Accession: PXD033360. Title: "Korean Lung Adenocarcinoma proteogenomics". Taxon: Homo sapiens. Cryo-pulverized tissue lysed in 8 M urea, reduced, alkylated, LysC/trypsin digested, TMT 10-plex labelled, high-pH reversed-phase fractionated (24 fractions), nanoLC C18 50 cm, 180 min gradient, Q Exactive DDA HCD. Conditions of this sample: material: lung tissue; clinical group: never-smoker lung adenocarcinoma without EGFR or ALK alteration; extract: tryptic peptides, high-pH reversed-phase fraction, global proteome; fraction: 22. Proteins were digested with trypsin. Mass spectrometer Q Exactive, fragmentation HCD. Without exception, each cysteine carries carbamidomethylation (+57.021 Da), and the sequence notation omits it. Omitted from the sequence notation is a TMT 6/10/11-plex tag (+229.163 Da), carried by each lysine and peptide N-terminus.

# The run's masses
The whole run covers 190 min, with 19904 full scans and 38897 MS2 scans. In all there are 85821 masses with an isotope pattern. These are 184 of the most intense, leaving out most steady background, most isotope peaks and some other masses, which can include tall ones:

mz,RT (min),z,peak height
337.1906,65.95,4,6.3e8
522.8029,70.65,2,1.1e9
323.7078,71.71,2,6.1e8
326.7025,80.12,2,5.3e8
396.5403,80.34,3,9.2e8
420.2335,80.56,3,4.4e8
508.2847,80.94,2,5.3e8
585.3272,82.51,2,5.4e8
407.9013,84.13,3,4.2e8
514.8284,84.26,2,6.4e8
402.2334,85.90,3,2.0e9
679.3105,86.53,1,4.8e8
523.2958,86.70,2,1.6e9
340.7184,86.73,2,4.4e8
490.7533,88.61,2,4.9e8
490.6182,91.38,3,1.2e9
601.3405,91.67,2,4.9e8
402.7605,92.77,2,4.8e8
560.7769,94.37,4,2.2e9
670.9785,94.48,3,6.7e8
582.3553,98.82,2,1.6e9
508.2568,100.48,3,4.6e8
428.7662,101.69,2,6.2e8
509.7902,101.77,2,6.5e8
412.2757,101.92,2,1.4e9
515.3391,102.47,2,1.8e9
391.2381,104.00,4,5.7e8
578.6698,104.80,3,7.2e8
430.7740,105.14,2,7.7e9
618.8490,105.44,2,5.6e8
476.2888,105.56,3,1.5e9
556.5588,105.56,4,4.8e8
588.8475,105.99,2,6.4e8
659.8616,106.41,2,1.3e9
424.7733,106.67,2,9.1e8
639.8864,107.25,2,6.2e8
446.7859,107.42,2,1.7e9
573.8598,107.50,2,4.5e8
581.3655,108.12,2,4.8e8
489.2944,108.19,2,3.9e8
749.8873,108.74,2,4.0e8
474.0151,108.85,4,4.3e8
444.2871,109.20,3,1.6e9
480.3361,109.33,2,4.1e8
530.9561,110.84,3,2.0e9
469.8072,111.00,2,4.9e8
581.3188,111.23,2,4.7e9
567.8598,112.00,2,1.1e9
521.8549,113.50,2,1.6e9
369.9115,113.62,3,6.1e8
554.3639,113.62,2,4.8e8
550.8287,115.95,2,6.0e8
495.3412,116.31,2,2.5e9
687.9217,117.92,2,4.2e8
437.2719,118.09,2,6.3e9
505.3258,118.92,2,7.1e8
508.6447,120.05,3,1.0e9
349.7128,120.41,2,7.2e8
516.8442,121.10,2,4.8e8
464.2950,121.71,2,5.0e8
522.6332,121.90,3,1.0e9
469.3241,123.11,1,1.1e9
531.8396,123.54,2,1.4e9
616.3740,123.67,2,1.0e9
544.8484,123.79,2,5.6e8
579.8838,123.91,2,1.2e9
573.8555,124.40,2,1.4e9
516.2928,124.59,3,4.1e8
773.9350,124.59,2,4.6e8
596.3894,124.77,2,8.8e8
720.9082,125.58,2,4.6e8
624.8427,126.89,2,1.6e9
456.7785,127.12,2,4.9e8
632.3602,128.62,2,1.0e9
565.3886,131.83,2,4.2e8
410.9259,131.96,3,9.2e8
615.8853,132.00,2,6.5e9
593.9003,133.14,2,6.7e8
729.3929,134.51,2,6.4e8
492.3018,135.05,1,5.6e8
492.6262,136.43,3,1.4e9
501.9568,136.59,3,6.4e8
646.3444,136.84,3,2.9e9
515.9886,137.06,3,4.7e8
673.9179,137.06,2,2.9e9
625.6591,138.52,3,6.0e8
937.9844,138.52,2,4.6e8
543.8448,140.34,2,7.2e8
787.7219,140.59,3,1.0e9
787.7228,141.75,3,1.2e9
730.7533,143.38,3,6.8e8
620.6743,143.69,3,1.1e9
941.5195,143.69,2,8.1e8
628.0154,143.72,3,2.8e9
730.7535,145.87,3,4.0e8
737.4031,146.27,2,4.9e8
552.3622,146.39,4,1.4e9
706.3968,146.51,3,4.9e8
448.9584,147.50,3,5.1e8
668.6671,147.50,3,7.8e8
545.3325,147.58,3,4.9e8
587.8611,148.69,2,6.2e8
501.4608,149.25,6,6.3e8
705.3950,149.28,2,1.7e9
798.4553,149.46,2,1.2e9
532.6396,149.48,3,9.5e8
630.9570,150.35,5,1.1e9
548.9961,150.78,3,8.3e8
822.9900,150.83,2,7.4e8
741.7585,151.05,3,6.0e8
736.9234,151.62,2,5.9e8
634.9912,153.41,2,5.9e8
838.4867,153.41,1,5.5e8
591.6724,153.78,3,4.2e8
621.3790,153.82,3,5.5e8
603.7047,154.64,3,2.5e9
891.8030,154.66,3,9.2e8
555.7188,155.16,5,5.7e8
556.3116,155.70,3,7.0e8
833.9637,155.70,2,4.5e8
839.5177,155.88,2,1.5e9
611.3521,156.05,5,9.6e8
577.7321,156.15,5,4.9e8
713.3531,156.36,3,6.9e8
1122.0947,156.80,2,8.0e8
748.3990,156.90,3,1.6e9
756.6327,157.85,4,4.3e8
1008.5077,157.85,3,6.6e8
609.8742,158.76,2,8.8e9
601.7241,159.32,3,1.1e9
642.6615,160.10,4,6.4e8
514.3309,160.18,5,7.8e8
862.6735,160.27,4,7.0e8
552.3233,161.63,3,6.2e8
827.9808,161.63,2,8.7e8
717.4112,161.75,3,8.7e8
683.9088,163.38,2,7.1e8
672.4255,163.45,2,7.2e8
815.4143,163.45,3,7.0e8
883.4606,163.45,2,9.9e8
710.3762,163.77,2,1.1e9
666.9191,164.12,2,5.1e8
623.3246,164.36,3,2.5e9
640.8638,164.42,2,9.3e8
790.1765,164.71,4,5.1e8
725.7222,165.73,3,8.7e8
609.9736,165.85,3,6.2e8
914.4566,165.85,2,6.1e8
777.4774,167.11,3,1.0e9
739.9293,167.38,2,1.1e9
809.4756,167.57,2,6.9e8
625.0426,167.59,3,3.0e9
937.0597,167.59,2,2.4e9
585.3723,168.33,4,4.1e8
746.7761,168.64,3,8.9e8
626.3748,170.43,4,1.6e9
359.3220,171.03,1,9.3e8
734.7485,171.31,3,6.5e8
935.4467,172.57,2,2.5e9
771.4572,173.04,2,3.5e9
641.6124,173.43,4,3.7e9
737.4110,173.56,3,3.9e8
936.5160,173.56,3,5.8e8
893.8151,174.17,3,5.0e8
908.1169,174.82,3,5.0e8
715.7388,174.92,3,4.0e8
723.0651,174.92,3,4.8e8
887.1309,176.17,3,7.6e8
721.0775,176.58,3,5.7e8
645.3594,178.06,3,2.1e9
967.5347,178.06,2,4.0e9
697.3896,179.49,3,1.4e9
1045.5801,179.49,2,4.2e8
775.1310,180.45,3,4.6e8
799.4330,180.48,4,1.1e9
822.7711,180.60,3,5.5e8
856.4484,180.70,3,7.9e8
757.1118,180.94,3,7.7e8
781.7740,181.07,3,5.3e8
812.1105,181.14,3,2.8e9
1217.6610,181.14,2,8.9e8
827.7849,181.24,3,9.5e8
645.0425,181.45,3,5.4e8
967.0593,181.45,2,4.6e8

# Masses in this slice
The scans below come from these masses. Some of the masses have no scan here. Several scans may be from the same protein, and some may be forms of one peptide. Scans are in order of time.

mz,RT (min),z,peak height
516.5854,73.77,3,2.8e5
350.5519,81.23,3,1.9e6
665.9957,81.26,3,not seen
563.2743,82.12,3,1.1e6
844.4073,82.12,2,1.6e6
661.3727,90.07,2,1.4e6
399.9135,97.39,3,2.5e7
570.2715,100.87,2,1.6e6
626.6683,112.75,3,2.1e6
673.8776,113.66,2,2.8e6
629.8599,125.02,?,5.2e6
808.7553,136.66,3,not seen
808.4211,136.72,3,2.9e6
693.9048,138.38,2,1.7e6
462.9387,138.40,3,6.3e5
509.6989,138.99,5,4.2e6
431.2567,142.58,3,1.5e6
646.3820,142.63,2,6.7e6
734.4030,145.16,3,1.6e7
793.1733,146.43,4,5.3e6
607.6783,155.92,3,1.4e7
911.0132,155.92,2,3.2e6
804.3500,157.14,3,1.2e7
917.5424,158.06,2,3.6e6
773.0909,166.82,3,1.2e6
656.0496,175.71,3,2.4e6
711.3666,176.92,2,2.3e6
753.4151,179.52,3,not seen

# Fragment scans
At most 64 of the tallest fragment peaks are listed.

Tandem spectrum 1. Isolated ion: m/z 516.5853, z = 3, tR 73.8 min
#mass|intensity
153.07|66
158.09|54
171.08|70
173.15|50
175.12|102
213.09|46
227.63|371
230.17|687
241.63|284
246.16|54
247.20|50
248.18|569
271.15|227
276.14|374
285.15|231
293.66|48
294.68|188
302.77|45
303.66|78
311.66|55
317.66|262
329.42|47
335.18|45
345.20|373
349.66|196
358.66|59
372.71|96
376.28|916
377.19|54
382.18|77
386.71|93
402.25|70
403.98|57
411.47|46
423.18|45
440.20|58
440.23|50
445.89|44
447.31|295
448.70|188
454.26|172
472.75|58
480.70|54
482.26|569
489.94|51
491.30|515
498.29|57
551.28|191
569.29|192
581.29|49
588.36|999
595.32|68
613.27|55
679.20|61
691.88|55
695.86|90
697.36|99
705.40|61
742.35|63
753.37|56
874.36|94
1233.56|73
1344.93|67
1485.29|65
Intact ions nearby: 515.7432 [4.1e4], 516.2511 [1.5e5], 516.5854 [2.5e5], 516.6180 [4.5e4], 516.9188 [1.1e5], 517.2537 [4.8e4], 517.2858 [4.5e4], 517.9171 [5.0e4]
Assigned peaks: y(1) = 376.28, y(2) = 491.30, y(2)++ = 246.16, y(3) = 588.36, y(3)++ = 294.68, b(1) = 345.20, b(2) = 482.26, b(2)++ = 241.63, b(3) = 569.29, b(3)++ = 285.15, b(4)++ = 358.66, b(5)++ = 423.18, b(6)++ = 480.70, b(3)-H2O = 551.28, b(3)-H2O++ = 276.14, b(4)-H2O++ = 349.66, a(2) = 454.26, int DP = 213.09, cleaved tag = 230.17
ID: DHSM(+15.99)EDPDK
Match probability: 0.99
Source protein: (E3-independent) E2 ubiquitin-conjugating enzyme (UBE2O, Q9C0C9)

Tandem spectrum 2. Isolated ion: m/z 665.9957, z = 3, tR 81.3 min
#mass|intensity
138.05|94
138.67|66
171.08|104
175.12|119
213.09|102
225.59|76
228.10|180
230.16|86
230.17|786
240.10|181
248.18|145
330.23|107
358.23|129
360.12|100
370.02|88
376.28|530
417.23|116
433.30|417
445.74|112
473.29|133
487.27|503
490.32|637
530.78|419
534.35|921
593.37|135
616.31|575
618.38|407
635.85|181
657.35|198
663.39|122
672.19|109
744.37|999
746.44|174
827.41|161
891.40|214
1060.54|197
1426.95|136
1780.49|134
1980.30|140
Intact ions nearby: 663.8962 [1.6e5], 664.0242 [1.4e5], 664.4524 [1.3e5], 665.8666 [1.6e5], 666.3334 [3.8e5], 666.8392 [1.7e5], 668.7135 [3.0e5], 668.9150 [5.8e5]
Assigned peaks: y(1) = 376.28, y(2) = 490.32, y(3) = 618.38, y(4) = 746.44, b(1) = 358.23, b(2) = 487.27, b(3) = 616.31, b(4) = 744.37, b(5) = 891.40, y(2)-NH3 = 473.29, b(5)-CH4SO = 827.41, a(1) = 330.23, cleaved tag = 230.17
ID: QEEQM(+15.99)ETEQQNK
Match probability: 0.99
Source protein: PC4 and SFRS1-interacting protein (PSIP1, O75475)

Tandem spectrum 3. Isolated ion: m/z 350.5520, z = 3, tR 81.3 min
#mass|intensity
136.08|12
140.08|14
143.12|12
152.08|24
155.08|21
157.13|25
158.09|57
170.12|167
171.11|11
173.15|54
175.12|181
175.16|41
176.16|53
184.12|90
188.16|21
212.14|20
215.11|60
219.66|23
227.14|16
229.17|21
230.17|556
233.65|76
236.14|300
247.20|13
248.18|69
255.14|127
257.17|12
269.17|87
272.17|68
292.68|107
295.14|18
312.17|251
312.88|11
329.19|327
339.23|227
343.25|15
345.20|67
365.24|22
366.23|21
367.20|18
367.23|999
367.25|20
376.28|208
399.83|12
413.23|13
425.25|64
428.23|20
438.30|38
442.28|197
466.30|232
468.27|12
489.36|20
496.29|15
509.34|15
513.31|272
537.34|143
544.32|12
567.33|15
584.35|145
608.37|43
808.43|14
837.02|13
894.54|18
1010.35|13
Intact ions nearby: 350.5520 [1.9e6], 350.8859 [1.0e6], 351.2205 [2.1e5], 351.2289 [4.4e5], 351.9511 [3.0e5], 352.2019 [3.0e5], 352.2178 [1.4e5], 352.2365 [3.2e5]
Assigned peaks: y(1) = 175.12, y(2) = 272.17, y(3) = 329.19, y(4) = 442.28, y(5) = 513.31, y(6) = 584.35, b(1) = 367.23, b(1)++ = 184.12, b(2) = 466.30, b(2)++ = 233.65, b(3) = 537.34, b(3)++ = 269.17, b(4) = 608.37, y(1)-NH3 = 158.09, y(2)-NH3 = 255.14, y(3)-NH3 = 312.17, y(4)-NH3 = 425.25, y(5)-NH3 = 496.29, y(6)-NH3 = 567.33, a(1) = 339.23, a(2) = 438.30, a(3) = 509.34, int VA-CO = 143.12, int GP = 155.08, int VA = 171.11, cleaved tag = 230.17
ID: HVAAIGPR
Match probability: 0.99
Source protein: Phosphatidylinositol 4-kinase alpha (PI4KA, P42356) (or a close relative)

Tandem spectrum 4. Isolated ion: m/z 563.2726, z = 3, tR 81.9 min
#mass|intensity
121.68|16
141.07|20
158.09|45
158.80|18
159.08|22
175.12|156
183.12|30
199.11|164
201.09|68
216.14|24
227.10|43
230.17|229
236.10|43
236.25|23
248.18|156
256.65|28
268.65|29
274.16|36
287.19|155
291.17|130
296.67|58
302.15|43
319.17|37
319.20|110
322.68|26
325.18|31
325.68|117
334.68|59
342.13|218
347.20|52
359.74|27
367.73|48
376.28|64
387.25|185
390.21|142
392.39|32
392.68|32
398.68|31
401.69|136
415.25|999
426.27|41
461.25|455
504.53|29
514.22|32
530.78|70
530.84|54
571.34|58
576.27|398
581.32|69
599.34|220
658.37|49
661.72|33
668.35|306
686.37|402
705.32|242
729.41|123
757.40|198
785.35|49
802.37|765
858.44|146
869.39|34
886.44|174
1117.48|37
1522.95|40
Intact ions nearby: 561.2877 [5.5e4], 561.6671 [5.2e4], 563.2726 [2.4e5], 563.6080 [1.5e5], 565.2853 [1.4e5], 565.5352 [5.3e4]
Assigned peaks: y(1) = 175.12, y(3) = 319.17, y(4) = 390.21, y(5) = 461.25, y(6) = 576.27, y(7) = 705.32, y(8) = 802.37, y(8)++ = 401.69, b(1) = 287.19, b(2) = 415.25, b(4) = 599.34, b(5) = 686.37, b(6) = 757.40, b(7) = 886.44, y(1)-NH3 = 158.09, y(3)-NH3 = 302.15, y(8)-NH3 = 785.35, y(8)-H2O++ = 392.68, b(4)-H2O = 581.32, b(5)-H2O = 668.35, a(2) = 387.25, a(4) = 571.34, a(5) = 658.37, a(6) = 729.41, int SA-H2O = 141.07, int SA = 159.08, int EP-CO = 199.11, int AE = 201.09, int EP = 227.10, int PED = 342.13, cleaved tag = 230.17
ID: GQPSSAEPEDAAGSR
Match probability: 0.99
Source protein: Tumor necrosis factor alpha-induced protein 2 (TNFAIP2, Q03169)

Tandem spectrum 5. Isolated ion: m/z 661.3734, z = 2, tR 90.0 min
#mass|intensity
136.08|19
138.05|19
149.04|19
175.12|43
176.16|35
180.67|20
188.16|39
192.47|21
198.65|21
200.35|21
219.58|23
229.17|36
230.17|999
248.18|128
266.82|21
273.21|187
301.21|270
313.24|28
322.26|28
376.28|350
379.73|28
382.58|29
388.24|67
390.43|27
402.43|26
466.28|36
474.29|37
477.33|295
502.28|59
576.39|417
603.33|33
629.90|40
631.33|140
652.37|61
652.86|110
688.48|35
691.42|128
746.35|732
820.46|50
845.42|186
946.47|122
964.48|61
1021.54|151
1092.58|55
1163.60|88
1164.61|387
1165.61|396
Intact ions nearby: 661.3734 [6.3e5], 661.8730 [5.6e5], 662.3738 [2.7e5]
Assigned peaks: y(1) = 376.28, y(2) = 477.33, y(3) = 576.39, y(4) = 691.42, y(5) = 820.46, y(7) = 1021.54, b(1) = 301.21, b(2) = 388.24, b(3) = 502.28, b(4) = 631.33, b(5) = 746.35, b(6) = 845.42, b(7) = 946.47, a(1) = 273.21, a(3) = 474.29, a(4) = 603.33, prec-H2O++ = 652.37, prec-NH3++ = 652.86, cleaved tag = 230.17
ID: ASNEDVTK
Match probability: 0.99
Source protein: PC4 and SFRS1-interacting protein (PSIP1, O75475)

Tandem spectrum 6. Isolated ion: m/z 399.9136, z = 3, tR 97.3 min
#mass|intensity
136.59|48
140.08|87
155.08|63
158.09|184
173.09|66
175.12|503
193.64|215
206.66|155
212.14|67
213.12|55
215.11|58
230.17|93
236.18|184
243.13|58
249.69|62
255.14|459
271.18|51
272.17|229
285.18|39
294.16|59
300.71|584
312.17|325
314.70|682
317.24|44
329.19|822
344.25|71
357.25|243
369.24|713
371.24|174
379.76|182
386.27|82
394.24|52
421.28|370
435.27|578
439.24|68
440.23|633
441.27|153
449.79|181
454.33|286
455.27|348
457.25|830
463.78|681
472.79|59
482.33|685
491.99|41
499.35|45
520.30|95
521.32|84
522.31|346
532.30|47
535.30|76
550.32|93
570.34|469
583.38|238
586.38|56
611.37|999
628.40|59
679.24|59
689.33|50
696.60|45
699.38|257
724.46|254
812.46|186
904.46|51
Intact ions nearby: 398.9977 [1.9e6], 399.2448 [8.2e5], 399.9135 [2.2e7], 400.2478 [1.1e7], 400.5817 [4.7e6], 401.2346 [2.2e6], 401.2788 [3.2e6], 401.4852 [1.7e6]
Assigned peaks: y(1) = 175.12, y(2) = 272.17, y(2)++ = 136.59, y(3) = 329.19, y(4) = 457.25, y(5) = 570.34, y(6) = 699.38, y(7) = 812.46, b(1) = 386.27, b(1)++ = 193.64, b(2) = 499.35, b(3) = 628.40, b(3)++ = 314.70, b(4)++ = 371.24, b(5)++ = 435.27, b(6)++ = 463.78, y(1)-NH3 = 158.09, y(2)-NH3 = 255.14, y(3)-NH3 = 312.17, y(4)-H2O = 439.24, y(4)-NH3 = 440.23, b(2)-NH3 = 482.33, b(3)-NH3 = 611.37, b(4)-NH3 = 724.46, b(6)-NH3++ = 455.27, prec-NH3+++ = 394.24, int GP = 155.08, int LE = 243.13, cleaved tag = 230.17
ID: RLELQGPR
Match probability: 0.99
Source protein: Nucleolin (NCL, P19338)

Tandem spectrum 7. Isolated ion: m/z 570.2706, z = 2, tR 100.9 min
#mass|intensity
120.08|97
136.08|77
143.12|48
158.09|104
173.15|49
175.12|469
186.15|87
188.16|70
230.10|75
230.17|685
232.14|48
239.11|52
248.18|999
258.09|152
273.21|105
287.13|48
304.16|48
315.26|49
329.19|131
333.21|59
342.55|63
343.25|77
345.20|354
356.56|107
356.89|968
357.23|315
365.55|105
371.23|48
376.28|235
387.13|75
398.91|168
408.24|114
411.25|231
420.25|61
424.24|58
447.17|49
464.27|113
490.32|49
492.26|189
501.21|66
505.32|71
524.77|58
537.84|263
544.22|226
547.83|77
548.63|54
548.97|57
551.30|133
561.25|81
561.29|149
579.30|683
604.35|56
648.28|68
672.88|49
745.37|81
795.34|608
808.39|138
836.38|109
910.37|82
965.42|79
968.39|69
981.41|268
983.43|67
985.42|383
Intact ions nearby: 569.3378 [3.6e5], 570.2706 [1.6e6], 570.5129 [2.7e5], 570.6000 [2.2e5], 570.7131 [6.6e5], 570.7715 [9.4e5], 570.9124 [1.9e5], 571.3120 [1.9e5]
Assigned peaks: y(1) = 175.12, y(2) = 304.16, y(4) = 561.25, y(5) = 648.28, y(6) = 795.34, b(1) = 345.20, b(2) = 492.26, b(3) = 579.30, b(5) = 836.38, b(6) = 965.42, y(1)-NH3 = 158.09, y(2)-NH3 = 287.13, y(3)-NH3 = 447.17, y(4)-NH3 = 544.22, b(3)-H2O = 561.29, a(2) = 464.27, a(3) = 551.30, a(5) = 808.39, int PCE = 387.13, F immonium = 120.08, cleaved tag = 230.17
ID: DFSPCER
Match probability: 0.95
Source protein: Eukaryotic translation initiation factor 3 subunit B (EIF3B, P55884)

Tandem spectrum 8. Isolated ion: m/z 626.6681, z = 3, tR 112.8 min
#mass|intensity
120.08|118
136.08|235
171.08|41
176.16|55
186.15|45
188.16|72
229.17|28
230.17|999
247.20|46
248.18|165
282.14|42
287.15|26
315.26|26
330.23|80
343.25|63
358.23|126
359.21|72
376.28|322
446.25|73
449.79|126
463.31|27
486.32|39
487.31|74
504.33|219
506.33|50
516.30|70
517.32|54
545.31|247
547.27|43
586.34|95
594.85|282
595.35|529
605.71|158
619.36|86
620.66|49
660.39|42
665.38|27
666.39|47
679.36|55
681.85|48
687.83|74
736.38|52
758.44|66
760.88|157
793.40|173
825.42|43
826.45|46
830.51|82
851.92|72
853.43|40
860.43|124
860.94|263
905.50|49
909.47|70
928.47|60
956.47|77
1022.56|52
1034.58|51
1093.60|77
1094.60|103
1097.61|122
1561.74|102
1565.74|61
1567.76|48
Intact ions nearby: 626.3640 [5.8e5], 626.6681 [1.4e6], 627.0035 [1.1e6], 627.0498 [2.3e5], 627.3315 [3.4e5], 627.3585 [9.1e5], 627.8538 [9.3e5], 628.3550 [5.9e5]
Assigned peaks: y(1) = 376.28, y(2) = 504.33, y(3) = 619.36, y(9)++ = 681.85, b(1) = 358.23, b(3) = 516.30, b(4) = 679.36, b(5) = 736.38, b(6) = 793.40, b(7) = 956.47, b(10)++ = 687.83, y(2)-H2O = 486.32, y(2)-NH3 = 487.31, y(4)-NH3 = 758.44, y(5)-NH3 = 905.50, a(1) = 330.23, a(7) = 928.47, prec-H2O+++ = 620.66, F immonium = 120.08, Y immonium = 136.08, cleaved tag = 230.17
ID: QGTYGGYFRDQK
Match probability: 0.99
Source protein: Eukaryotic translation initiation factor 3 subunit C-like protein (EIF3CL, B5ME19) (or a close relative)

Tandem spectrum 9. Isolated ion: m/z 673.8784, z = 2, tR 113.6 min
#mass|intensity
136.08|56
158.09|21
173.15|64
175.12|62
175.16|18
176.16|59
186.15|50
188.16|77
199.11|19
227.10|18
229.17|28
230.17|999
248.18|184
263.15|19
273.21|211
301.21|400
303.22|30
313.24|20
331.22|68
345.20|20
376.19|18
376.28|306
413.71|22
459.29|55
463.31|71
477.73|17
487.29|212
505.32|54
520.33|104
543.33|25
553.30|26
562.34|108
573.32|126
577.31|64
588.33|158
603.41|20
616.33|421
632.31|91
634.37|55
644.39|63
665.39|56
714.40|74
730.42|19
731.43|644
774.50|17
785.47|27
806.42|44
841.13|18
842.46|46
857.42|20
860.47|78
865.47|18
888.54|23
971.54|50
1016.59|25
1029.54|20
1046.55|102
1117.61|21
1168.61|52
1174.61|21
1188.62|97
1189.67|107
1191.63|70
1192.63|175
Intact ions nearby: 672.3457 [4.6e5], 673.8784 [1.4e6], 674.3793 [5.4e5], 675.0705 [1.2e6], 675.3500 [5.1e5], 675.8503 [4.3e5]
Assigned peaks: y(1) = 376.28, y(2) = 463.31, y(3) = 520.33, y(4) = 634.37, y(5) = 731.43, y(6) = 860.47, y(7) = 1046.55, b(1) = 301.21, b(2) = 487.29, b(3) = 616.33, y(5)-NH3 = 714.40, y(6)-H2O = 842.46, a(1) = 273.21, a(2) = 459.29, a(3) = 588.33, int EP-CO = 199.11, int EP = 227.10, cleaved tag = 230.17
ID: AWEPNGSK
Match probability: 0.99
Source protein: Eukaryotic translation initiation factor 3 subunit B (EIF3B, P55884)

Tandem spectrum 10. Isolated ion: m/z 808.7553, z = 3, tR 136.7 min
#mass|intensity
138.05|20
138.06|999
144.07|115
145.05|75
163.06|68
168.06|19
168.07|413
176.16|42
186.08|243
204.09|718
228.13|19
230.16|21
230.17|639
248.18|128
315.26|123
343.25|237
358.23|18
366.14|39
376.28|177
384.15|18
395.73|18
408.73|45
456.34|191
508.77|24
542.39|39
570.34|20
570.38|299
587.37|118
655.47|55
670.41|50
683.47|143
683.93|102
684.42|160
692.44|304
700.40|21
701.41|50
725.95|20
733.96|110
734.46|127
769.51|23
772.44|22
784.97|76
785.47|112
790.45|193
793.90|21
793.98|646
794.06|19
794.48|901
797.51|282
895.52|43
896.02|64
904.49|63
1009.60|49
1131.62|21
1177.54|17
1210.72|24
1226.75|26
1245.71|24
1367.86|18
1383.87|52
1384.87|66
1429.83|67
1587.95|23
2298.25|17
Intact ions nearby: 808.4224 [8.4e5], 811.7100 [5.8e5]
Assigned peaks: y(1) = 376.28, y(3) = 587.37, y(4) = 701.41, b(1) = 343.25, b(2) = 456.34, b(3) = 570.38, b(4) = 683.47, b(5) = 797.51, y(3)-NH3 = 570.34, a(1) = 315.26, a(3) = 542.39, a(4) = 655.47, a(5) = 769.51, HexNAc fragment = 138.06, HexNAc fragment = 144.07, HexNAc-2H2O = 168.07, HexNAc-H2O = 186.08, HexNAc = 204.09, HexHexNAc = 366.14, Y0++ = 692.44, Y1++ = 793.98, Y2++ = 895.52, Y0 = 1383.87, int LN = 228.13, cleaved tag = 230.17, Y1++ iso1 = 794.48, Y2++ iso1 = 896.02, Y0 iso1 = 1384.87
ID: LLNINPNK plus an N-glycan near 1038 Da; its composition is open, taking the precursor as the M+2 isotope peak
Match probability: 0.90
Source protein: Lysosome-associated membrane glycoprotein 1 (LAMP1, P11279)

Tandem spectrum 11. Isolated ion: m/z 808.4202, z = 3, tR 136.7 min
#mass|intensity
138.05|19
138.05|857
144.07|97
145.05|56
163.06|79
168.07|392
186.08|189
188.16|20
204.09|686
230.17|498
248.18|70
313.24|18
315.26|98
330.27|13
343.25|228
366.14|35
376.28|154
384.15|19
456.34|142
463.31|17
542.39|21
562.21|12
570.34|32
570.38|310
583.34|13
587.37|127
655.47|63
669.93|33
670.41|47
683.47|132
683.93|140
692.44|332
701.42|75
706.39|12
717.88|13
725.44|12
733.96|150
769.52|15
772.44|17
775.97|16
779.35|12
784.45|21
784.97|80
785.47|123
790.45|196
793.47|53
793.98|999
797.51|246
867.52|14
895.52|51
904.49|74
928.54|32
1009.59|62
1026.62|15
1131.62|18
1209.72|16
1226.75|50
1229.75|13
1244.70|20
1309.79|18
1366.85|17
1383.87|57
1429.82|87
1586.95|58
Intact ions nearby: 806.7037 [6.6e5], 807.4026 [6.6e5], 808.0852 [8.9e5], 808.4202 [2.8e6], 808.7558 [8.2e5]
Assigned peaks: y(1) = 376.28, y(3) = 587.37, y(4) = 701.42, y(6) = 928.54, b(1) = 343.25, b(2) = 456.34, b(3) = 570.38, b(4) = 683.47, b(5) = 797.51, y(3)-NH3 = 570.34, a(1) = 315.26, a(3) = 542.39, a(4) = 655.47, a(5) = 769.52, HexNAc fragment = 138.05, HexNAc fragment = 144.07, HexNAc-2H2O = 168.07, HexNAc-H2O = 186.08, HexNAc = 204.09, HexHexNAc = 366.14, Y0++ = 692.44, Y1++ = 793.98, Y2++ = 895.52, Y0 = 1383.87, Y1 = 1586.95, cleaved tag = 230.17
ID: LLNINPNK plus an N-glycan near 1038 Da; its composition is open, taking the precursor as the M+1 isotope peak
Match probability: 0.90
Source protein: Lysosome-associated membrane glycoprotein 1 (LAMP1, P11279)

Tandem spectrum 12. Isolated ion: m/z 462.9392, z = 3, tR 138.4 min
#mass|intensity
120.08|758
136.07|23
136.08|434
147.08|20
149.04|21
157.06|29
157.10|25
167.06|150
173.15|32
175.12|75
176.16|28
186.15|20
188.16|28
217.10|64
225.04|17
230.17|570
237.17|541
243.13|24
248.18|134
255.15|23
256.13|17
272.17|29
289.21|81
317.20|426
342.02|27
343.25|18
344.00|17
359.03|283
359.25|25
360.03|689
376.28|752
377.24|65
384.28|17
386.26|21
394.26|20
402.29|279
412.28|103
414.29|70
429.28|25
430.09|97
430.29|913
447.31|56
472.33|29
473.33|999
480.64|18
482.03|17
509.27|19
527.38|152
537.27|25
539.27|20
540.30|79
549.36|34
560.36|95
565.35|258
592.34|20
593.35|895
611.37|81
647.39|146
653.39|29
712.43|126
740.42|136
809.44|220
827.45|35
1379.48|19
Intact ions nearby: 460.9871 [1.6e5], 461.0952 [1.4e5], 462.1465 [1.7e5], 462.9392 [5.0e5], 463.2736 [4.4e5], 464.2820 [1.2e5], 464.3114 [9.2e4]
Assigned peaks: y(1) = 376.28, y(2) = 473.33, y(2)++ = 237.17, y(3) = 560.36, y(4) = 647.39, b(1) = 317.20, b(2) = 430.29, b(3) = 593.35, b(4) = 740.42, b(5) = 827.45, y(1)-NH3 = 359.25, y(3)-NH3++ = 272.17, b(2)-H2O = 412.28, b(5)-H2O = 809.44, a(1) = 289.21, a(2) = 402.29, a(3) = 565.35, a(4) = 712.43, F immonium = 120.08, Y immonium = 136.08, cleaved tag = 230.17
ID: SIYFSSPK
Match probability: 0.99
Source protein: DNA-3-methyladenine glycosylase (MPG, P29372)

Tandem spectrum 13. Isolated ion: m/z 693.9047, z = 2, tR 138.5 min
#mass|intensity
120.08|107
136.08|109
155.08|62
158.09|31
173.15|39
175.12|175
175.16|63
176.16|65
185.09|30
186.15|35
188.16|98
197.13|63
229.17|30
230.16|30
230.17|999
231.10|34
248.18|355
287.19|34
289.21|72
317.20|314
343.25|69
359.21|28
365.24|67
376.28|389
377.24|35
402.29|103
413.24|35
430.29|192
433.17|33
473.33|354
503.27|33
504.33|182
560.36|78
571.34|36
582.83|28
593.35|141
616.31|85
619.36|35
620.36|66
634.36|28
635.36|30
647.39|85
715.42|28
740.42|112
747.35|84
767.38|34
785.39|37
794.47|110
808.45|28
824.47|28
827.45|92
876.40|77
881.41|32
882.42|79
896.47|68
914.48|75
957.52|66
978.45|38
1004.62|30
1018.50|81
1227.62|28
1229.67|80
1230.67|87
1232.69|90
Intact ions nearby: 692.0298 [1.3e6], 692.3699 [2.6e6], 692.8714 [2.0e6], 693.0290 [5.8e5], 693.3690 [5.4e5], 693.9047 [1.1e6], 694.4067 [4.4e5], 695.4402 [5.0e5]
Same neutral mass as scan 12, at another charge and at about the same time. Recurring here: that scan's b(2), b(3), b(4), b(5), y(1), y(2), y(3) and y(4).
Assigned peaks: y(1) = 376.28, y(2) = 473.33, y(3) = 560.36, y(4) = 647.39, y(5) = 794.47, y(6) = 957.52, b(1) = 317.20, b(2) = 430.29, b(3) = 593.35, b(4) = 740.42, b(5) = 827.45, b(6) = 914.48, b(6)-H2O = 896.47, a(1) = 289.21, a(2) = 402.29, F immonium = 120.08, Y immonium = 136.08, cleaved tag = 230.17
ID: SIYFSSPK
Match probability: 0.99
Source protein: DNA-3-methyladenine glycosylase (MPG, P29372)

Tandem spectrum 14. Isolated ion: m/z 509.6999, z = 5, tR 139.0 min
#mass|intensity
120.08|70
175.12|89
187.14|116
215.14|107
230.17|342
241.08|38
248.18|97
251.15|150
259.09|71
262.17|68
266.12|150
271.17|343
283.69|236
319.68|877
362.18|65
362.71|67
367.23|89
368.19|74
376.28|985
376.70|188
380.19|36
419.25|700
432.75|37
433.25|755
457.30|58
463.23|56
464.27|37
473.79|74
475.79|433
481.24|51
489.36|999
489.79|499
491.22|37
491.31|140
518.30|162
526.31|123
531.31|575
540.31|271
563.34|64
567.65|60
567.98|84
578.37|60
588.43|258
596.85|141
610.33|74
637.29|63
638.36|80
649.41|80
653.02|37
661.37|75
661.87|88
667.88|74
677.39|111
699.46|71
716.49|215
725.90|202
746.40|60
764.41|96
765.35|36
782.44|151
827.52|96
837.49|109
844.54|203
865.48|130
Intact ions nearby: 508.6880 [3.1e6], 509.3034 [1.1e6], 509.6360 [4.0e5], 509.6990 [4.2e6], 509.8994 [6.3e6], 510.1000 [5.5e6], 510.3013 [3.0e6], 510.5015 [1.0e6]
Assigned peaks: y(1) = 376.28, y(2) = 489.36, y(3) = 588.43, y(4) = 716.49, y(5) = 844.54, y(6)++ = 491.31, b(1) = 367.23, b(2)++ = 262.17, b(3) = 638.36, b(3)++ = 319.68, b(5)++ = 376.70, b(6) = 865.48, b(6)++ = 433.25, b(7)++ = 489.79, b(8)++ = 540.31, b(9)++ = 596.85, b(10)++ = 661.37, b(11)++ = 725.90, b(12)++ = 782.44, b(13)+++ = 567.65, b(14)+++ = 610.33, b(15)+++ = 653.02, y(4)-NH3 = 699.46, y(5)-NH3 = 827.52, y(9)-H2O++ = 667.88, b(5)-NH3++ = 368.19, b(8)-H2O++ = 531.31, a(6) = 837.49, int IT-CO = 187.14, int IT = 215.14, int EE-H2O = 241.08, int LH = 251.15, int EE = 259.09, int HQ = 266.12, int ELH-H2O = 362.18, int ELH = 380.19, cleaved tag = 230.17, b(13)+++ iso1 = 567.98, b(10)++ iso1 = 661.87
ID: HRN(+0.98)GGLITLEELHQQVLK
Match probability: 0.99
Source protein: Vacuolar-sorting protein SNF8 (SNF8, Q96H20)

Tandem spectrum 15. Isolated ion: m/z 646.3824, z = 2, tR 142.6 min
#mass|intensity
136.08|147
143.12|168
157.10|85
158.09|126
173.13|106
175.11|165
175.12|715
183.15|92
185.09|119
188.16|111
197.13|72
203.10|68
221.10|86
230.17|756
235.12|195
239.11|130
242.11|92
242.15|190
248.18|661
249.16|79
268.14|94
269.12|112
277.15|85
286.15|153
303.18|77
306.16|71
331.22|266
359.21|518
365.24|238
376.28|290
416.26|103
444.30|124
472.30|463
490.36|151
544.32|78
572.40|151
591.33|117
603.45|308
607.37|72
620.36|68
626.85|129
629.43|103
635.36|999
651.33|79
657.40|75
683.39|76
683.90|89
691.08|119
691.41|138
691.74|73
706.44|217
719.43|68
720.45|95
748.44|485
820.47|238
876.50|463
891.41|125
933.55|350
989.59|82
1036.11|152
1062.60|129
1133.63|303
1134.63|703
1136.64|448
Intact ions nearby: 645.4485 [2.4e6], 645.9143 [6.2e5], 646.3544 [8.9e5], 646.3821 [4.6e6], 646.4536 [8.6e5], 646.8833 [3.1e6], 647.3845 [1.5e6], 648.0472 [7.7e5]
Assigned peaks: y(1) = 175.12, y(2) = 303.18, y(3) = 416.26, y(4) = 544.32, y(5) = 657.40, y(6) = 820.47, y(7) = 933.55, b(1) = 359.21, b(2) = 472.30, b(3) = 635.36, b(4) = 748.44, b(5) = 876.50, b(6) = 989.59, y(1)-NH3 = 158.09, y(2)-NH3 = 286.15, a(1) = 331.22, a(2) = 444.30, a(3) = 607.37, a(4) = 720.45, int IQ = 242.15, int IY-CO = 249.16, int IY = 277.15, Y immonium = 136.08, cleaved tag = 230.17
ID: EIYIQLQR
Match probability: 0.99
Source protein: EH domain-containing protein 4 (EHD4, Q9H223)

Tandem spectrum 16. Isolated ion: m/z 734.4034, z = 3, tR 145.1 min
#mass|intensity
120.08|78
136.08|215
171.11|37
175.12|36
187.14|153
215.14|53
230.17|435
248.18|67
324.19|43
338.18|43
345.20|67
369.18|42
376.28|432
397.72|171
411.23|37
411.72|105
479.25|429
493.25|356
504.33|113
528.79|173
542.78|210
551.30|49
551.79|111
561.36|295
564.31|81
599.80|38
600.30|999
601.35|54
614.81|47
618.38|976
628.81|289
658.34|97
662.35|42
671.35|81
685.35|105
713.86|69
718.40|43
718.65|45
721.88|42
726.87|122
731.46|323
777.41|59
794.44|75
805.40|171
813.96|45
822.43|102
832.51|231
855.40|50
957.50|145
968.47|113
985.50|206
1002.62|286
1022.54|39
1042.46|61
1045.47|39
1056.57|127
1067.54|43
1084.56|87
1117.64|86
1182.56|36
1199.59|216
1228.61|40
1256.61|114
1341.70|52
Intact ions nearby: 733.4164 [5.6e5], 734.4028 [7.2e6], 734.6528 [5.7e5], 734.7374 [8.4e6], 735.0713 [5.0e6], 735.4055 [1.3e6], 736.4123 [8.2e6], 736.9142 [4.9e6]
Assigned peaks: y(1) = 376.28, y(2) = 504.33, y(3) = 561.36, y(4) = 618.38, y(5) = 731.46, y(6) = 832.51, y(8) = 1002.62, y(9) = 1117.64, b(1) = 345.20, b(4)++ = 338.18, b(5) = 822.43, b(5)++ = 411.72, b(6) = 985.50, b(6)++ = 493.25, b(7) = 1084.56, b(7)++ = 542.78, b(8) = 1199.59, b(8)++ = 600.30, b(9) = 1256.61, b(9)++ = 628.81, b(10)++ = 685.35, y(4)-NH3 = 601.35, b(4)-NH3 = 658.34, b(5)-NH3 = 805.40, b(6)-NH3 = 968.47, b(7)-NH3 = 1067.54, b(8)-NH3 = 1182.56, b(11)-H2O++ = 726.87, a(5) = 794.44, a(6) = 957.50, a(7) = 1056.57, a(9) = 1228.61, int GL = 171.11, int LT-CO = 187.14, int LT = 215.14, F immonium = 120.08, Y immonium = 136.08, cleaved tag = 230.17
ID: DRSSFYVN(+0.98)GLTLGGQK
Match probability: 0.99
Source protein: Profilin-1 (PFN1, P07737)

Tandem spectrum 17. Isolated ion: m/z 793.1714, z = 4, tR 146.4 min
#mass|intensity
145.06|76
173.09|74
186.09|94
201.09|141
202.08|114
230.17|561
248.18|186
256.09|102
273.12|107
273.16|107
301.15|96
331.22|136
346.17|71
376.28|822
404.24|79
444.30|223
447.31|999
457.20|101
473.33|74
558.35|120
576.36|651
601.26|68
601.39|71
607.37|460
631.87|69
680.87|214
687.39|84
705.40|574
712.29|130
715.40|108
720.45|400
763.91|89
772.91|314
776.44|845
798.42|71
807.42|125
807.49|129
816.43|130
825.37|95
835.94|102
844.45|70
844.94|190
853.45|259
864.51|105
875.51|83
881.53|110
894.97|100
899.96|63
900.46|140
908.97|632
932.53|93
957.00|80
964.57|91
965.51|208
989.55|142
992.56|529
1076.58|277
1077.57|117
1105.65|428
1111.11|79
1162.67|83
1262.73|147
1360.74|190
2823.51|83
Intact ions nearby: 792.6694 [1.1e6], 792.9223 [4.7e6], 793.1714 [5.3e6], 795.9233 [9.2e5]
Assigned peaks: y(1) = 376.28, y(2) = 447.31, y(3) = 576.36, y(4) = 705.40, y(5) = 776.44, y(6) = 875.51, y(7) = 932.53, y(8) = 989.55, y(9) = 1076.58, b(1) = 331.22, b(2) = 444.30, b(3) = 607.37, b(4) = 720.45, b(5) = 807.49, b(6) = 864.51, b(7) = 992.56, b(8) = 1105.65, b(9) = 1162.67, y(3)-H2O = 558.35, y(4)-H2O = 687.39, b(11)-CH4SO = 1360.74, a(7) = 964.57, int SG = 145.06, int AE-CO = 173.09, int GQ = 186.09, int AE = 201.09, int SGG = 202.08, int SGQ = 273.12, int VSGG = 301.15, int PSSGQ = 457.20, cleaved tag = 230.17
ID: TIYISGQIGM(+15.99)DPSSGQLVSGGVAEEAK via the M+1 peak
Match probability: 0.80
Runners-up: TIYISGQIGMDP(+15.99)SSGQLVSGGVAEEAK via the M+1 peak - 0.15
These differ only in where the modification sits.
Source protein: 2-iminobutanoate/2-iminopropanoate deaminase (RIDA, P52758)

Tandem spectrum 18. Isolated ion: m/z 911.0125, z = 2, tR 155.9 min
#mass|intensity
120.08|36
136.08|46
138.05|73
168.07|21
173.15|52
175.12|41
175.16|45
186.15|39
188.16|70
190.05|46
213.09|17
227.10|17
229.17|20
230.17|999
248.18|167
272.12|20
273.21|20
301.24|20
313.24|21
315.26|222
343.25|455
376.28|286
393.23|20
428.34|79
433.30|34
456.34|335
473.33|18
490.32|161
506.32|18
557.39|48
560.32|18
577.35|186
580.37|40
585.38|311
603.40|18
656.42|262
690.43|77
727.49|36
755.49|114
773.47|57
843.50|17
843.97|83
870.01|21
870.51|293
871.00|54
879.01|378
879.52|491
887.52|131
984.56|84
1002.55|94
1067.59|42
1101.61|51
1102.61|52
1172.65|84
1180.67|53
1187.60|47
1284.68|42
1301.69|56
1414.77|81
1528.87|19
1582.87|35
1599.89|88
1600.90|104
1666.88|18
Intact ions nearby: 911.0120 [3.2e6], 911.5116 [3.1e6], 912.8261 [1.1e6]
Assigned peaks: y(1) = 376.28, y(2) = 490.32, y(3) = 577.35, y(4) = 690.43, b(1) = 343.25, b(2) = 456.34, b(3) = 585.38, b(4) = 656.42, b(5) = 755.49, b(6) = 870.51, b(7) = 984.56, y(3)-NH3 = 560.32, y(5)-CH4SO = 773.47, y(6)-CH4SO = 887.52, y(7)-CH4SO = 1002.55, y(8)-CH4SO = 1101.61, y(9)-CH4SO = 1172.65, y(10)-CH4SO = 1301.69, y(11)-CH4SO = 1414.77, b(8)-CH4SO = 1067.59, b(9)-CH4SO = 1180.67, a(1) = 315.26, a(2) = 428.34, a(3) = 557.39, a(5) = 727.49, prec-CH4SO++ = 879.01, cleaved tag = 230.17, prec-CH4SO++ iso1 = 879.52, y(8)-CH4SO iso1 = 1102.61
ID: LIEAVDNM(+15.99)LSNK
Match probability: 0.99
Source protein: EH domain-containing protein 4 (EHD4, Q9H223)

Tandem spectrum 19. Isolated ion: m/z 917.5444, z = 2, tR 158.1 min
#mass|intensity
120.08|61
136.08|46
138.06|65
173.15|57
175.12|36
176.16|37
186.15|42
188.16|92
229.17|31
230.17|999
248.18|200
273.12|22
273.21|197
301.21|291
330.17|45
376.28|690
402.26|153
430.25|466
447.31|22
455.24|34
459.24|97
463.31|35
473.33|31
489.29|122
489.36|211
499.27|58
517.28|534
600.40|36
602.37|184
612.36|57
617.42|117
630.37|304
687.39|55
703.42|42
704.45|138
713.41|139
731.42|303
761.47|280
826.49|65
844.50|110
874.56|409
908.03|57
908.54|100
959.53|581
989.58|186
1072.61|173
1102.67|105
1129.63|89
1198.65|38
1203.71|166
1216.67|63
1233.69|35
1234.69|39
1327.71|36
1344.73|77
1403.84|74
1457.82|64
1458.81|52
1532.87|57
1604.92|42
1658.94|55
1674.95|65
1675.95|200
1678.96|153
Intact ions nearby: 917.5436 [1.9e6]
Assigned peaks: y(1) = 376.28, y(2) = 489.36, y(3) = 617.42, y(4) = 704.45, y(5) = 761.47, y(6) = 874.56, y(7) = 989.58, y(8) = 1102.67, y(9) = 1203.71, y(11) = 1403.84, y(12) = 1532.87, b(1) = 301.21, b(2) = 430.25, b(3) = 517.28, b(4) = 630.37, b(5) = 731.42, b(6) = 844.50, b(7) = 959.53, b(8) = 1072.61, b(9) = 1129.63, b(10) = 1216.67, b(11) = 1344.73, y(3)-NH3 = 600.40, b(3)-H2O = 499.27, b(4)-H2O = 612.36, b(5)-H2O = 713.41, b(6)-H2O = 826.49, b(10)-H2O = 1198.65, b(11)-NH3 = 1327.71, a(1) = 273.21, a(2) = 402.26, a(3) = 489.29, a(4) = 602.37, a(5) = 703.42, prec-H2O++ = 908.03, int GSQ = 273.12, int ESI = 330.17, cleaved tag = 230.17, prec-H2O++ iso1 = 908.54
ID: AESITLDLGSQIK via the M+1 peak
Match probability: 0.99
Source protein: Tumor necrosis factor alpha-induced protein 2 (TNFAIP2, Q03169)

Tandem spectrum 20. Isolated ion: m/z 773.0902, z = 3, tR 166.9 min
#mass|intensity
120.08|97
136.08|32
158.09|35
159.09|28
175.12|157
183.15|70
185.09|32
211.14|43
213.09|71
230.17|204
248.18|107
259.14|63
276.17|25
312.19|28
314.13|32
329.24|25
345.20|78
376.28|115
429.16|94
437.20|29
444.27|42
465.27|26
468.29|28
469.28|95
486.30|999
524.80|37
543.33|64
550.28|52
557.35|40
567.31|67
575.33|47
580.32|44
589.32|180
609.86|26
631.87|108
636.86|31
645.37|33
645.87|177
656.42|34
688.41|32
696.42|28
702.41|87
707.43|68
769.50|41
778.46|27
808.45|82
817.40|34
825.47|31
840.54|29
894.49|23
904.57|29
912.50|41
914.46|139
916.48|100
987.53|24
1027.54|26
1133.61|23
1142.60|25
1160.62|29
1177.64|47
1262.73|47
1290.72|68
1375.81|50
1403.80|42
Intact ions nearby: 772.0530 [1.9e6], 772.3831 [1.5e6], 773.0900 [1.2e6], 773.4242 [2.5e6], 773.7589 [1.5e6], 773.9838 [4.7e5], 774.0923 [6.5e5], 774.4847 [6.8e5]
Assigned peaks: y(1) = 175.12, y(2) = 276.17, y(4) = 486.30, y(7) = 817.40, y(8) = 914.46, y(9) = 1027.54, b(1) = 345.20, b(2) = 444.27, b(3) = 557.35, b(6)++ = 465.27, b(8) = 1177.64, b(8)++ = 589.32, b(9) = 1290.72, b(9)++ = 645.87, b(10) = 1403.80, b(10)++ = 702.41, b(12)++ = 808.45, b(14)++ = 916.48, y(1)-NH3 = 158.09, y(2)-NH3 = 259.14, y(4)-H2O = 468.29, y(4)-NH3 = 469.28, b(4)-NH3 = 696.42, b(5)-NH3 = 825.47, b(6)-NH3 = 912.50, b(8)-NH3 = 1160.62, b(8)-H2O++ = 580.32, b(9)-H2O++ = 636.86, a(9) = 1262.73, a(10) = 1375.81, int LP-CO = 183.15, int PD-CO = 185.09, int LP = 211.14, int PD = 213.09, int PLT = 312.19, int PDT = 314.13, int PDTD = 429.16, F immonium = 120.08, cleaved tag = 230.17
ID: DVLRESFTLLPDTDPLTR
Match probability: 0.99
Source protein: Junction-mediating and -regulatory protein (JMY, Q8N9B5)

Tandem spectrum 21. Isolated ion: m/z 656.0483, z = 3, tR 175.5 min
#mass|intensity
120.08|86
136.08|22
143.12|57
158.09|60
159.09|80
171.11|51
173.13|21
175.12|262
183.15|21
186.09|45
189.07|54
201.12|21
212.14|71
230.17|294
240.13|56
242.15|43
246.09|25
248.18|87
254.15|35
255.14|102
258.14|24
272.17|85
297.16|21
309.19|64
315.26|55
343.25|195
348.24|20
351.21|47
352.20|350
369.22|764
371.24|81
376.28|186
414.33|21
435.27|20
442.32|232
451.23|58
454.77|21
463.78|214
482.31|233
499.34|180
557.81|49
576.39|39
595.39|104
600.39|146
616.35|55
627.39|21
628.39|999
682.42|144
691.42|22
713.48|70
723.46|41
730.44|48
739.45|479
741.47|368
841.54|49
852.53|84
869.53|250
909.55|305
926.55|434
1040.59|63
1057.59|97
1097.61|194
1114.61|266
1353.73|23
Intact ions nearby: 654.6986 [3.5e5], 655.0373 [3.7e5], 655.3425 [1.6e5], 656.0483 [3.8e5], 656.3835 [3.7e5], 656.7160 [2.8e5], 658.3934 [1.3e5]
Assigned peaks: y(1) = 175.12, y(2) = 272.17, y(3) = 369.22, y(4) = 482.31, y(5) = 595.39, y(6) = 682.42, y(7) = 739.45, y(8) = 852.53, y(9) = 909.55, y(10) = 1040.59, y(11) = 1097.61, b(1) = 343.25, b(2) = 442.32, b(3) = 499.34, b(4) = 628.39, b(5) = 741.47, b(6) = 869.53, b(7) = 926.55, b(8) = 1057.59, b(9) = 1114.61, y(1)-NH3 = 158.09, y(2)-NH3 = 255.14, y(3)-H2O = 351.21, y(3)-NH3 = 352.20, b(5)-H2O = 723.46, b(12)-H2O = 1353.73, a(1) = 315.26, a(2) = 414.33, a(4) = 600.39, a(5) = 713.48, a(6) = 841.54, int GL-CO = 143.12, int GL = 171.11, int SL-CO = 173.13, int QG = 186.09, int GM = 189.07, int SL = 201.12, int LGS-H2O = 240.13, int LQ = 242.15, int GMG = 246.09, int LGS = 258.14, cleaved tag = 230.17
ID: LVGELQGMGLGSLLPPR
Match probability: 0.99
Source protein: Tumor necrosis factor alpha-induced protein 2 (TNFAIP2, Q03169)

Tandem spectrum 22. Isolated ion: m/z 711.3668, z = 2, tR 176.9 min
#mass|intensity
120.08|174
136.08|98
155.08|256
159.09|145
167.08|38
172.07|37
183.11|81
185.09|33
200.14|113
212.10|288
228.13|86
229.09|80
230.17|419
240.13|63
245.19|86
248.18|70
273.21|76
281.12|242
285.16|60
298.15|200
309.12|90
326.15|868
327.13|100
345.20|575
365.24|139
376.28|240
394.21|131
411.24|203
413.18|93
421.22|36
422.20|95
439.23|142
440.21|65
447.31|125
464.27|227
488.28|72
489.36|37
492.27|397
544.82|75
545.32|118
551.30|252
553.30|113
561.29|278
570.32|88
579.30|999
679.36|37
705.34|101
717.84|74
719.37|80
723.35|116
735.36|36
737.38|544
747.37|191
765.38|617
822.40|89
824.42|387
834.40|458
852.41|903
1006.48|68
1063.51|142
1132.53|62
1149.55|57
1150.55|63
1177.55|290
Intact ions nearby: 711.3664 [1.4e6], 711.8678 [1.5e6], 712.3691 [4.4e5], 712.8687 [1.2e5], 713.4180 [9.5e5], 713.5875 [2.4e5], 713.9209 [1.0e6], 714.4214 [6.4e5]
Assigned peaks: y(2) = 245.19, y(6) = 570.32, b(1) = 345.20, b(2) = 492.27, b(3) = 579.30, b(4) = 765.38, b(5) = 852.41, b(7) = 1006.48, b(8) = 1063.51, b(9) = 1177.55, y(6)-NH3 = 553.30, b(3)-H2O = 561.29, b(4)-H2O = 747.37, b(5)-H2O = 834.40, a(2) = 464.27, a(3) = 551.30, a(4) = 737.38, a(5) = 824.42, a(9) = 1149.55, int PG = 155.08, int SP-H2O = 167.08, int GN = 172.07, int SP = 185.09, int NI-CO = 200.14, int PGG = 212.10, int NI = 228.13, int GGN = 229.09, int GNI = 285.16, int PGGN = 326.15, int PGGNI = 439.23, F immonium = 120.08, W immonium = 159.09, cleaved tag = 230.17, a(9) iso1 = 1150.55
ID: DFSWSPGGNII
Match probability: 0.99
Source protein: Eukaryotic translation initiation factor 3 subunit B (EIF3B, P55884)

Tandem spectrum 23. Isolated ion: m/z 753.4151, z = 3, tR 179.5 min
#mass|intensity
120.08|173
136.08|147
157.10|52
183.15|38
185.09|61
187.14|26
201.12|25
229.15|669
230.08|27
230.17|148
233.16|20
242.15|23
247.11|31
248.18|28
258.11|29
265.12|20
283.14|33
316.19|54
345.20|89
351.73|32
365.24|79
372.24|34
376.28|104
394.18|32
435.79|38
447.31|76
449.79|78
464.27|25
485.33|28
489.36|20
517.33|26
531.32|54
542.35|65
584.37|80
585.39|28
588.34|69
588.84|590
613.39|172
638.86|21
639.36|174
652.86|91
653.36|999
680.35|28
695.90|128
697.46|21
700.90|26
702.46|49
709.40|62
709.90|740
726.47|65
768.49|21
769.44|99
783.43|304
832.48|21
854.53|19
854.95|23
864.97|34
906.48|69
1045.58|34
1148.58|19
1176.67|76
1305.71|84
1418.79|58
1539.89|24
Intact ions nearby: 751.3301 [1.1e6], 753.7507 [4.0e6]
Assigned peaks: y(2) = 229.15, y(3) = 316.19, b(1) = 345.20, b(2) = 702.46, b(2)++ = 351.73, b(4)++ = 449.79, b(5)++ = 531.32, b(6) = 1176.67, b(6)++ = 588.84, b(7) = 1305.71, b(7)++ = 653.36, b(8) = 1418.79, b(8)++ = 709.90, b(9)++ = 783.43, b(10)++ = 864.97, b(8)-H2O++ = 700.90, b(11)-H2O++ = 906.48, int SP-CO = 157.10, int SP = 185.09, int LS = 201.12, int YT-H2O = 247.11, int YT = 265.12, F immonium = 120.08, Y immonium = 136.08, cleaved tag = 230.17
ID: DKPVYDELFYTLSPI
Match probability: 0.99
Source protein: EH domain-containing protein 4 (EHD4, Q9H223)

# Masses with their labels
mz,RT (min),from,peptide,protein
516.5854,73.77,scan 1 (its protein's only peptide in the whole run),DHSM(+15.99)EDPDK,UBE2O (rests on one peptide)
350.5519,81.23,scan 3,HVAAIGPR,PI4KA (or a close relative)
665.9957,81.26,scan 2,QEEQM(+15.99)ETEQQNK,PSIP1
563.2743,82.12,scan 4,GQPSSAEPEDAAGSR,TNFAIP2
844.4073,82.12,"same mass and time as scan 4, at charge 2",GQPSSAEPEDAAGSR,TNFAIP2
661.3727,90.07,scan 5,ASNEDVTK,PSIP1
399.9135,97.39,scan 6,RLELQGPR,NCL
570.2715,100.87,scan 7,DFSPCER,EIF3B
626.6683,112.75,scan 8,QGTYGGYFRDQK,EIF3CL (or a close relative)
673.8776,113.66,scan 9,AWEPNGSK,EIF3B
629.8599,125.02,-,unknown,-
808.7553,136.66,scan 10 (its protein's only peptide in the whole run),"LLNINPNK, glycosylated (about 1038 Da of glycan, composition uncertain), taking the precursor as the M+2 isotope peak",LAMP1 (rests on one peptide)
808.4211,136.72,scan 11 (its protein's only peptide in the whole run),"LLNINPNK carrying about 1038 Da of N-glycan of unsettled composition, taking the precursor as the M+1 isotope peak",LAMP1 (rests on one peptide)
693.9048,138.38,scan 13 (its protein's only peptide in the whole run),SIYFSSPK,MPG (rests on one peptide)
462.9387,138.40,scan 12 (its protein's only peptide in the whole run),SIYFSSPK,MPG (rests on one peptide)
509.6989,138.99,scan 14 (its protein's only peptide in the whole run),HRN(+0.98)GGLITLEELHQQVLK,SNF8 (rests on one peptide)
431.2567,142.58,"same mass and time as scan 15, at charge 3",EIYIQLQR,EHD4
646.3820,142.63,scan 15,EIYIQLQR,EHD4
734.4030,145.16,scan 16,DRSSFYVN(+0.98)GLTLGGQK,PFN1
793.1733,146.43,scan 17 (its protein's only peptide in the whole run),TIYISGQIGM(+15.99)DPSSGQLVSGGVAEEAK via the M+1 peak (site uncertain),RIDA (rests on one peptide)
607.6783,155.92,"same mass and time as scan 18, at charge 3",LIEAVDNM(+15.99)LSNK,EHD4
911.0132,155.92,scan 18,LIEAVDNM(+15.99)LSNK,EHD4
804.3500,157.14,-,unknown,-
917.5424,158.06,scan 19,AESITLDLGSQIK via the M+1 peak,TNFAIP2
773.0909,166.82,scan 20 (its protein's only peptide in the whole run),DVLRESFTLLPDTDPLTR,JMY (rests on one peptide)
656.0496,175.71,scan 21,LVGELQGMGLGSLLPPR,TNFAIP2
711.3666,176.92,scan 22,DFSWSPGGNII,EIF3B
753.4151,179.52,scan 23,DKPVYDELFYTLSPI,EHD4

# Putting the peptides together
- Scans 2 and 5: 2 peptides of PC4 and SFRS1-interacting protein (PSIP1, O75475). These scans cover residues 128-135 and 318-329 of its 530 residues.
- Scans 4, 19 and 21: 3 peptides of Tumor necrosis factor alpha-induced protein 2 (TNFAIP2, Q03169). These scans cover residues 55-69, 295-311 and 375-387 of its 654 residues.
- Scans 7, 9 and 22: 3 peptides of Eukaryotic translation initiation factor 3 subunit B (EIF3B, P55884). These scans cover residues 380-386, 469-479 and 569-576 of its 814 residues.
- Scans 15, 18 and 23: 3 peptides of EH domain-containing protein 4 (EHD4, Q9H223). These scans cover residues 340-347, 381-392 and 447-461 of its 541 residues.